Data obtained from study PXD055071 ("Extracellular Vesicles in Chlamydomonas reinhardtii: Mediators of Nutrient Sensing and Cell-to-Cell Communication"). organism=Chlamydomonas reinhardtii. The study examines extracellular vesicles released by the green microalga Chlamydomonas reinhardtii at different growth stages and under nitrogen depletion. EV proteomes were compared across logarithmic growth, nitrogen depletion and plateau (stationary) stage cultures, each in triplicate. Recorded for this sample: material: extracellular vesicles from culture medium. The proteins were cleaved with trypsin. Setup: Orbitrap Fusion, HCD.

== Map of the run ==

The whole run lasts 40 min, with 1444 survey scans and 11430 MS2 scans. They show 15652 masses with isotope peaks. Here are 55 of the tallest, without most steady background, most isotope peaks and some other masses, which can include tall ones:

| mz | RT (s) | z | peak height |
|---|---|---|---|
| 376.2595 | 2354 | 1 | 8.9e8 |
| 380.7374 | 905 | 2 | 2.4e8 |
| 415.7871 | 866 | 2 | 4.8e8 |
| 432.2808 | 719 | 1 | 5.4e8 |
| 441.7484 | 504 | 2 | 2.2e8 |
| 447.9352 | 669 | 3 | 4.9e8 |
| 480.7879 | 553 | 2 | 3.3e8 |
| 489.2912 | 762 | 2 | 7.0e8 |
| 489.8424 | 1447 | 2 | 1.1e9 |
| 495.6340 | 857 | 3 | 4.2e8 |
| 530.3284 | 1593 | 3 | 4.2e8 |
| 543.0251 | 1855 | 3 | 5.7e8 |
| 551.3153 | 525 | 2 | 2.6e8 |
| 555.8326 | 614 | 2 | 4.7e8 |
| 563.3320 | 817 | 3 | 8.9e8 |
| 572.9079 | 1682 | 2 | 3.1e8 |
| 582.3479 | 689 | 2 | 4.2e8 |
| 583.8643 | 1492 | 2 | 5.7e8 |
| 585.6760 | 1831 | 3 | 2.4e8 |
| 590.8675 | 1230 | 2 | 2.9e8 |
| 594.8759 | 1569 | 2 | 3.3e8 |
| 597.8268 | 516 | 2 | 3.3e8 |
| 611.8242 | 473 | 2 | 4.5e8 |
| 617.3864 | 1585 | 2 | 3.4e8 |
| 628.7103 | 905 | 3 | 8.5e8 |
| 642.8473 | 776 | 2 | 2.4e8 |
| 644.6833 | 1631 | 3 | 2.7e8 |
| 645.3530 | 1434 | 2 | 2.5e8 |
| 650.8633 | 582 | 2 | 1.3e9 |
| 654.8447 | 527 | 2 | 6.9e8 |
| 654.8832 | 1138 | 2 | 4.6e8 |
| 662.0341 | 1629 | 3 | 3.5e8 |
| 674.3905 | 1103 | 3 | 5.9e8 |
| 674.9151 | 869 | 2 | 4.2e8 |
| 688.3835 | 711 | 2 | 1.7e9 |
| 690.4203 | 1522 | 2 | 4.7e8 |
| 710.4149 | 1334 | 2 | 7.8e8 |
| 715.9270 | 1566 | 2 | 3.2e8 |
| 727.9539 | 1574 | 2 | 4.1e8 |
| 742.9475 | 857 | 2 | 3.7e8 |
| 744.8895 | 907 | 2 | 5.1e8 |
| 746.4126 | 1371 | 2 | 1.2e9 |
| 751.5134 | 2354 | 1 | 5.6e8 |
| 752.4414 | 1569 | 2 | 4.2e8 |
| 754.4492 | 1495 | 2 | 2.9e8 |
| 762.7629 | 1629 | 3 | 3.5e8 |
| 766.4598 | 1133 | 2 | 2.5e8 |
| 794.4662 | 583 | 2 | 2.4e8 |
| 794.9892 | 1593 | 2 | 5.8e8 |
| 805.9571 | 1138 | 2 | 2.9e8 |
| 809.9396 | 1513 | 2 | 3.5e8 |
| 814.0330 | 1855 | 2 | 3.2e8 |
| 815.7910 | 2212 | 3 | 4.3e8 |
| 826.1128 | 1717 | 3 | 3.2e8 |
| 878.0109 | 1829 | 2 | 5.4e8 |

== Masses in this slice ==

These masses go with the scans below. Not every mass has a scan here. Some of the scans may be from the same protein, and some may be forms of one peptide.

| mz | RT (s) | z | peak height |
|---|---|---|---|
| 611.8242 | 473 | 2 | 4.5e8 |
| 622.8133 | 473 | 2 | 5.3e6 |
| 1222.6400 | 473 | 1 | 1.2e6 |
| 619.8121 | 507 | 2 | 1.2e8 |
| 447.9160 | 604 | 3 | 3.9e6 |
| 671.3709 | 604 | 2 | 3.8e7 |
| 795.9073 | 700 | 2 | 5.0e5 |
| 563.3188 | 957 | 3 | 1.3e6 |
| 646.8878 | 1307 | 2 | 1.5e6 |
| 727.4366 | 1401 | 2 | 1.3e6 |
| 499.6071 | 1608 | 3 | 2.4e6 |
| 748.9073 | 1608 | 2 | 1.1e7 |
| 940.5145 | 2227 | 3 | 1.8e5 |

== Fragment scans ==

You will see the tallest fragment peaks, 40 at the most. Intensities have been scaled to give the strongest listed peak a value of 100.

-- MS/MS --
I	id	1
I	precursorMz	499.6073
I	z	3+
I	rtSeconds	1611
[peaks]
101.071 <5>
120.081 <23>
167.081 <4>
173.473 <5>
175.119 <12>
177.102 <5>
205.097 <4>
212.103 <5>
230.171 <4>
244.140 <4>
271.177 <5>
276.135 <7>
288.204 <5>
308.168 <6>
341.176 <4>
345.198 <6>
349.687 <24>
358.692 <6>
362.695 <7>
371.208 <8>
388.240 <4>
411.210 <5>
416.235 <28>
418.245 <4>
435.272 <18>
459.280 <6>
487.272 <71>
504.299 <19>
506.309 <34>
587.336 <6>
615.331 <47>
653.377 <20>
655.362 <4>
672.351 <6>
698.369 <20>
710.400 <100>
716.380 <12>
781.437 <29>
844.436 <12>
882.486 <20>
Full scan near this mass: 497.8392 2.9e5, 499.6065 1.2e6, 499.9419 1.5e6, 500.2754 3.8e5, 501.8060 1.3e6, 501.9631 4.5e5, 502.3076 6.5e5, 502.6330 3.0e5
Proposed peptide: [TMT6plex]-DAAQTAGFAFLR (high)
Fragment ions: Imm-Q (101.071) | Imm-F (120.081) | y1 (175.119) | int(GF-28) (177.102) | int(GF) (205.097) | tag ion (230.171) | y2-17 (271.177) | int(AGF) (276.135) | y2 (288.204) | b1 (345.198) | a2 (388.240) | b2 (416.235) | y3-17 (418.245) | y3 (435.272) | a3 (459.280) | b3 (487.272) | y4 (506.309) | a4 (587.336) | b4 (615.331) | y5 (653.377) | b5-18 (698.369) | y6 (710.400) | b5 (716.380) | y7 (781.437) | b7 (844.436) | y8 (882.486)

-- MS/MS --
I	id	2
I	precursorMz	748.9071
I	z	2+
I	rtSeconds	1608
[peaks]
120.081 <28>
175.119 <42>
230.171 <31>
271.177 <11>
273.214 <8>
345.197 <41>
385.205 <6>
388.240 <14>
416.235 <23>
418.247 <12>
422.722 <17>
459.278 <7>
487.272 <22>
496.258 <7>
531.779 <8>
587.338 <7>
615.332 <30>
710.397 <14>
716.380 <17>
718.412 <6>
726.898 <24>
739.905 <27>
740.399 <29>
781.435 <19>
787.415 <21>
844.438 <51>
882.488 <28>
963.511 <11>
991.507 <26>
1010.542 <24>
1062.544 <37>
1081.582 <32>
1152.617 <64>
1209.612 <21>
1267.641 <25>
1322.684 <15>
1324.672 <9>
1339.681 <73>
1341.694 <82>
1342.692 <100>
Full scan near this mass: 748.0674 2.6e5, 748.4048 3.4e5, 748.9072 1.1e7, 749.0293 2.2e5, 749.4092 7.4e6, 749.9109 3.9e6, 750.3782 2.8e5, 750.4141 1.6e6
The same neutral mass as scan 1, at another charge and at about the same time. Shared peaks include scan 1's b3, b4, b5, b7, y1, y6, y7 and y8.
Proposed peptide: [TMT6plex]-DAAQTAGFAFLR (high)
Fragment ions: Imm-F (120.081) | y1 (175.119) | tag ion (230.171) | y2-17 (271.177) | b1 (345.197) | a2 (388.240) | b2 (416.235) | y3-17 (418.247) | a3 (459.278) | b3 (487.272) | a4 (587.338) | b4 (615.332) | y6 (710.397) | b5 (716.380) | precursor-18(2+) (739.905) | precursor-17(2+) (740.399) | y7 (781.435) | b6 (787.415) | b7 (844.438) | y8 (882.488) | a8 (963.511) | b8 (991.507) | y9 (1010.542) | b9 (1062.544) | y10 (1081.582) | y11 (1152.617) | b10 (1209.612)

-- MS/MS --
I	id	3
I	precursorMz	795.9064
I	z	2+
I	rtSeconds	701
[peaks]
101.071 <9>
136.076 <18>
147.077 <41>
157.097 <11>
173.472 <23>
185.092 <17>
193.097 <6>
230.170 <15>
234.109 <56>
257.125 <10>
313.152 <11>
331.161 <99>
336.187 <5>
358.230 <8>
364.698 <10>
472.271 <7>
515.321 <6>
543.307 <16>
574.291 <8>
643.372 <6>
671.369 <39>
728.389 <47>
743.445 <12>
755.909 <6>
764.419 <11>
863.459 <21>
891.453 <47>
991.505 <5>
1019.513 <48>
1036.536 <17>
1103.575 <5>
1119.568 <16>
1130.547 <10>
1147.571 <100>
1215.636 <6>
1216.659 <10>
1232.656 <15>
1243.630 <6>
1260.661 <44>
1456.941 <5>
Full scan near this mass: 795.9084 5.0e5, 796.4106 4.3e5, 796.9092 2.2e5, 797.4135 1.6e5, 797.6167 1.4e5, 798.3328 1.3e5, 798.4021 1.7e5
Proposed peptide: [TMT6plex]-QNAQGYQQIPSQ (high)
Fragment ions: Imm-Q (101.071) | Imm-Y (136.076) | y1 (147.077) | int(PS-28) (157.097) | int(PS) (185.092) | tag ion (230.170) | y2 (234.109) | int(QQ) (257.125) | y3-18 (313.152) | y3 (331.161) | b1 (358.230) | b2 (472.271) | b3 (543.307) | a4 (643.372) | b4 (671.369) | b5 (728.389) | a6 (863.459) | b6 (891.453) | b7 (1019.513) | a8 (1119.568) | b8-17 (1130.547) | b8 (1147.571) | a9 (1232.656) | b9-17 (1243.630) | b9 (1260.661)

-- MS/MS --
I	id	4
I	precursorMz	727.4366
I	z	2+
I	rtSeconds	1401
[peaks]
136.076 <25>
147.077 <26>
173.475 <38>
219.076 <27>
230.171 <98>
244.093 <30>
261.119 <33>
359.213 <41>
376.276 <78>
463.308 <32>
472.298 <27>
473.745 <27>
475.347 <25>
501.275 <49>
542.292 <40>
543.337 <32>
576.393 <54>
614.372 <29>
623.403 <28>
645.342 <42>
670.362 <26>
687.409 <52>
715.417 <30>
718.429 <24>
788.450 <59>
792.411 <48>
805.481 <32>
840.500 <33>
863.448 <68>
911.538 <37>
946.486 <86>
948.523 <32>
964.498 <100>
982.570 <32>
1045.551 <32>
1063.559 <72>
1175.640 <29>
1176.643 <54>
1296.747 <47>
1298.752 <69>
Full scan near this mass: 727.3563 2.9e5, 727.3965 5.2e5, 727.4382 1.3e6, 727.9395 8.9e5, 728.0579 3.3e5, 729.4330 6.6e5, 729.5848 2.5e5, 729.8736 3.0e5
Proposed peptide: [TMT6plex]-Q[Deamidated]LAATYLSK[TMT6plex] (high)
Fragment ions: Imm-Y (136.076) | tag ion (230.171) | b1 (359.213) | y1 (376.276) | y2 (463.308) | b2 (472.298) | b3 (543.337) | y3 (576.393) | b4 (614.372) | b5 (715.417) | precursor-18(2+) (718.429) | y5 (840.500) | y6 (911.538) | y7 (982.570)

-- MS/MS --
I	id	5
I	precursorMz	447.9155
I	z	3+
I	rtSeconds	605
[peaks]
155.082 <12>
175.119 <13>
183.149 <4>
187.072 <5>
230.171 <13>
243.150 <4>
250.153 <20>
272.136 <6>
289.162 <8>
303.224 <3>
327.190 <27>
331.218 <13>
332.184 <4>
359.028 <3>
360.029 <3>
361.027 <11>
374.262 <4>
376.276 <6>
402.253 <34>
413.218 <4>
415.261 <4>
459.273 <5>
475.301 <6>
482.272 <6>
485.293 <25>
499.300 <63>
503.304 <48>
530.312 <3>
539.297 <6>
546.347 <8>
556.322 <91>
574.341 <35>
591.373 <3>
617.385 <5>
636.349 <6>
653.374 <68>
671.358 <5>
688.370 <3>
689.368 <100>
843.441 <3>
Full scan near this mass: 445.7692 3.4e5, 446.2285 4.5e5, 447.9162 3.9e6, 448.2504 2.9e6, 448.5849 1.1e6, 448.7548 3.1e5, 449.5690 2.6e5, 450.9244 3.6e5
Proposed peptide: [TMT6plex]-TATADPGPLNR (high)
Fragment ions: int(PG) (155.082) | y1 (175.119) | int(AD) (187.072) | tag ion (230.171) | y4(2+) (250.153) | y2-17 (272.136) | y2 (289.162) | a1 (303.224) | y6(2+) (327.190) | b1 (331.218) | a2 (374.262) | b2 (402.253) | y4-17 (482.272) | b3-18 (485.293) | y4 (499.300) | b3 (503.304) | y5-17 (539.297) | a4 (546.347) | y5 (556.322) | b4 (574.341) | y6-17 (636.349) | y6 (653.374) | b5-18 (671.358) | b5 (689.368) | b7 (843.441)

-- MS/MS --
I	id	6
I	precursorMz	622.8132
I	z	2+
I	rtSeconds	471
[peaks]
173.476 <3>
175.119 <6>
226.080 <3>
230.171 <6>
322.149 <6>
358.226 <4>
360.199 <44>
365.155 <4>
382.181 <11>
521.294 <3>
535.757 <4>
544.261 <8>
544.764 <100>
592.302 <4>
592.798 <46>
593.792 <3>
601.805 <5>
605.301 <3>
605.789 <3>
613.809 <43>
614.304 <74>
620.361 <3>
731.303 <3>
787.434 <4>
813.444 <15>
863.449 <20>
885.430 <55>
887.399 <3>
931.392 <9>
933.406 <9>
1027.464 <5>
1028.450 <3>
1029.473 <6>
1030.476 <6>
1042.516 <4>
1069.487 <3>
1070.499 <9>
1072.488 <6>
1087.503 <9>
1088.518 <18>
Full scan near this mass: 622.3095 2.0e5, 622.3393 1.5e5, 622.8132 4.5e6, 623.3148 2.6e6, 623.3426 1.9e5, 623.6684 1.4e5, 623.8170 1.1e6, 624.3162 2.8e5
Proposed peptide: [TMT6plex]-QYVQDAGGR with a sodium ion in place of a proton (+21.982 Da); the site is not settled (fairly high)
Fragment ions: y1 (175.119) | tag ion (230.171) | b1 (358.226) | y4 (360.199) | b2 (521.294) | precursor-18(2+) (613.809) | precursor-17(2+) (614.304) | b3 (620.361) | b5 (885.430) | y8 (887.399)

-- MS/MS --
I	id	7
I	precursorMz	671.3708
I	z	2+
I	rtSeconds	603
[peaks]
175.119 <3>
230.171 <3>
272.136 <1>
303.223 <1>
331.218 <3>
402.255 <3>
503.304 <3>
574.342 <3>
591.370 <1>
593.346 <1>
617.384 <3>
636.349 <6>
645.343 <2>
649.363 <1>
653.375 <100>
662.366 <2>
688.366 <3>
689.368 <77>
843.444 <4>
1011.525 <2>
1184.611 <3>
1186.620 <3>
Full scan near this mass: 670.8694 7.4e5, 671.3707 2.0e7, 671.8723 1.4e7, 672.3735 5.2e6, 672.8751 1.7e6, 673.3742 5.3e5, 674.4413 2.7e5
The same neutral mass as scan 5, in a different charge state and at about the same time. The peaks in common include that scan's b1, b2, b3, b4, b5, b7, y1 and y6.
Proposed peptide: [TMT6plex]-TATADPGPLNR (high)
Fragment ions: y1 (175.119) | tag ion (230.171) | y2-17 (272.136) | a1 (303.223) | b1 (331.218) | b2 (402.255) | b3 (503.304) | b4 (574.342) | y6-17 (636.349) | y6 (653.375) | precursor-18(2+) (662.366) | b5 (689.368) | b7 (843.444) | y10 (1011.525)

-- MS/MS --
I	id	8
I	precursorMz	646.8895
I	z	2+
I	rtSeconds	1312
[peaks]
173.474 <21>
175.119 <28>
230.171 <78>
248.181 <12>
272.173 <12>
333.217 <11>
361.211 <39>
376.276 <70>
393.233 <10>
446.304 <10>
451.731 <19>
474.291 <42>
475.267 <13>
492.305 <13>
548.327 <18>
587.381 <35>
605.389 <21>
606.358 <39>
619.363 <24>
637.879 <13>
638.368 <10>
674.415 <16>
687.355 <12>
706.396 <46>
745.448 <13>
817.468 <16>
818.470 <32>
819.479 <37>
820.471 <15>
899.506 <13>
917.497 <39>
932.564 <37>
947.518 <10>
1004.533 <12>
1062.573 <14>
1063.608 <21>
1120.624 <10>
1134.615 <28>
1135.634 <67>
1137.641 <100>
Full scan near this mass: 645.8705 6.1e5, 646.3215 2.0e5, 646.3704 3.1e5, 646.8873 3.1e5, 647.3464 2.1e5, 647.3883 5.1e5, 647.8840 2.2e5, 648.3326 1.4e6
Proposed peptide: [TMT6plex]-MLLSAGDK[TMT6plex] (high)
Fragment ions: tag ion (230.171) | a1 (333.217) | b1 (361.211) | y1 (376.276) | a2 (446.304) | b2 (474.291) | y3 (548.327) | b3 (587.381) | y4 (619.363) | precursor-18(2+) (637.879) | precursor-17(2+) (638.368) | b4 (674.415) | y5 (706.396) | b5 (745.448) | y6 (819.479) | b7 (917.497) | y7 (932.564)

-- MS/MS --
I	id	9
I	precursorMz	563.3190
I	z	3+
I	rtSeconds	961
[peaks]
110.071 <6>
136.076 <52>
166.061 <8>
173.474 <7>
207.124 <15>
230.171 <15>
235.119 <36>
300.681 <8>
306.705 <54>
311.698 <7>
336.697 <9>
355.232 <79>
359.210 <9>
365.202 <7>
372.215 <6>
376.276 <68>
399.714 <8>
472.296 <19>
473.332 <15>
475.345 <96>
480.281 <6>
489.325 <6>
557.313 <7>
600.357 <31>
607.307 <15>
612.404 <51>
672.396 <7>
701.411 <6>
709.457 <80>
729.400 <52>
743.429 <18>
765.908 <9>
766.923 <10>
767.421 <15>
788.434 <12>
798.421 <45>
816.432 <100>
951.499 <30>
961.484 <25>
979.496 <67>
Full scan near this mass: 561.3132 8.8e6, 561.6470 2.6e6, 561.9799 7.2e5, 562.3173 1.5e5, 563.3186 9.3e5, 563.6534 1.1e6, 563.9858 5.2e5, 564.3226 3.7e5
Proposed peptide: [TMT6plex]-ELQESYPHVK[TMT6plex] (high)
Fragment ions: Imm-H (110.071) | Imm-Y (136.076) | int(PH-28) (207.124) | tag ion (230.171) | int(PH) (235.119) | y3(2+) (306.705) | y4(2+) (355.232) | b1 (359.210) | y1 (376.276) | b2 (472.296) | y2 (475.345) | y6(2+) (480.281) | precursor-18(3+) (557.313) | b3 (600.357) | b8(2+) (607.307) | y3 (612.404) | y4 (709.457) | b4 (729.400) | a5 (788.434) | b5-18 (798.421) | b5 (816.432) | a6 (951.499) | b6-18 (961.484) | b6 (979.496)

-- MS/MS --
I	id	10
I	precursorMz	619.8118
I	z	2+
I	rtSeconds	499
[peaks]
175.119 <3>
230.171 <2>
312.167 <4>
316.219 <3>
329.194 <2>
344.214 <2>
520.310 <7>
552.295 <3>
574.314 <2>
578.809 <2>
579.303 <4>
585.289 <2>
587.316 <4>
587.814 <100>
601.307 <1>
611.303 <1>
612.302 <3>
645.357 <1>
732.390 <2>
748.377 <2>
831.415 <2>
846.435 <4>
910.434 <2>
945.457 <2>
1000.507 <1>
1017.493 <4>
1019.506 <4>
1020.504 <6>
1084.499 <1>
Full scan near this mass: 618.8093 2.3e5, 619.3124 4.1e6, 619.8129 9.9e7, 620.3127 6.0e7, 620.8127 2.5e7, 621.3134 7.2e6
Proposed peptide: [TMT6plex]-NM[Oxidation]FASNPGR (fairly high)
Fragment ions: y1 (175.119) | tag ion (230.171) | y3-17 (312.167) | a1 (316.219) | y3 (329.194) | b1 (344.214) | precursor-64(2+) (587.814) | y6 (601.307) | precursor-17(2+) (611.303) | b4-64 (645.357) | b5-64 (732.390) | y7 (748.377) | y8-64 (831.415) | b6-64 (846.435) | b6 (910.434) | b8-64 (1000.507)

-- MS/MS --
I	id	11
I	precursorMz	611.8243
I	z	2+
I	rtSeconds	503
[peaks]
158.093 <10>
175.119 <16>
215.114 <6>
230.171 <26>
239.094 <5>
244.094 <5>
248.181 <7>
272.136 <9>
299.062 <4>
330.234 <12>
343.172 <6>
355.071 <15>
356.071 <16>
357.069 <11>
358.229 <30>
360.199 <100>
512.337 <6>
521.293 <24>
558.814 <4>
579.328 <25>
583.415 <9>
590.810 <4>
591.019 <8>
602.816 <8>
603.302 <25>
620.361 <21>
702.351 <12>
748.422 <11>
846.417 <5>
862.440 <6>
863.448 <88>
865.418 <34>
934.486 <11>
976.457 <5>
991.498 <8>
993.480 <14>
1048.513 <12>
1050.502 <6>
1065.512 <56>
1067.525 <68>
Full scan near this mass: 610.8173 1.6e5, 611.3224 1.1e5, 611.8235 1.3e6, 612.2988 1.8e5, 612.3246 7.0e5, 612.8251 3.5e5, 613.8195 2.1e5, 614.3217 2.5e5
Against scan 6, this peptide measures about 21.98 Da lighter. Shared peaks include that scan's b1, b2, b3, y1 and y4. Shifted by that mass: that scan's b5 to 863.448, y8 to 865.418.
Proposed peptide: [TMT6plex]-QYVQDAGGR (high)
Fragment ions: y1-17 (158.093) | y1 (175.119) | y2-17 (215.114) | tag ion (230.171) | int(QD) (244.094) | y3-17 (272.136) | a1 (330.234) | y4-17 (343.172) | b1 (358.229) | y4 (360.199) | b2 (521.293) | precursor-18(2+) (602.816) | b3 (620.361) | y7 (702.351) | b4 (748.422) | b5-17 (846.417) | b5 (863.448) | y8 (865.418) | b6 (934.486) | b7 (991.498)

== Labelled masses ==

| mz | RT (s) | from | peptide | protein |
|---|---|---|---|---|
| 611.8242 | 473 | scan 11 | [TMT6plex]-QYVQDAGGR | Flagellar associated protein (A0A2K3E0J7) |
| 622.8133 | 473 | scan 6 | [TMT6plex]-QYVQDAGGR with a sodium ion in place of a proton (+21.982 Da); the site is not settled | Flagellar associated protein (A0A2K3E0J7) |
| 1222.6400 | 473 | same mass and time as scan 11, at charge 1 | [TMT6plex]-QYVQDAGGR | Flagellar associated protein (A0A2K3E0J7) |
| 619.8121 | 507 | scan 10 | [TMT6plex]-NM[Oxidation]FASNPGR | Flagellar associated protein (A0A2K3E0J7) |
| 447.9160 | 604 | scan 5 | [TMT6plex]-TATADPGPLNR | Flagellar associated protein (A0A2K3E0J7) |
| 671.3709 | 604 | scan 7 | [TMT6plex]-TATADPGPLNR | Flagellar associated protein (A0A2K3E0J7) |
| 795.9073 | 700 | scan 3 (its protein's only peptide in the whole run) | [TMT6plex]-QNAQGYQQIPSQ | THH1/TOM1/TOM3 domain-containing protein (A8IL75) (rests on one peptide) |
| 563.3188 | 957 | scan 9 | [TMT6plex]-ELQESYPHVK[TMT6plex] | Uncharacterized protein (A8JG73) |
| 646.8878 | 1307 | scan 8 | [TMT6plex]-MLLSAGDK[TMT6plex] | Uncharacterized protein (A8JG73) |
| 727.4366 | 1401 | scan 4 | [TMT6plex]-Q[Deamidated]LAATYLSK[TMT6plex] | Flagellar associated protein (A0A2K3E0J7) |
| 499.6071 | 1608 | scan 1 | [TMT6plex]-DAAQTAGFAFLR | Uncharacterized protein (A8JG73) |
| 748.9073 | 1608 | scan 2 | [TMT6plex]-DAAQTAGFAFLR | Uncharacterized protein (A8JG73) |
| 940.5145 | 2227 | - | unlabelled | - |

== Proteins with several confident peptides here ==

- Scans 1, 2, 8 and 9: 3 peptides of Uncharacterized protein (CHLRE_05g233050v5, A8JG73). These scans cover residues 72-79, 90-99 and 144-155 of its 180 residues.
- Scans 4, 5, 6, 7, 10 and 11: 4 peptides of Flagellar associated protein (CHLRE_02g081050v5, A0A2K3E0J7). These scans cover residues 194-204, 237-245, 283-291 and 432-440 of its 529 residues.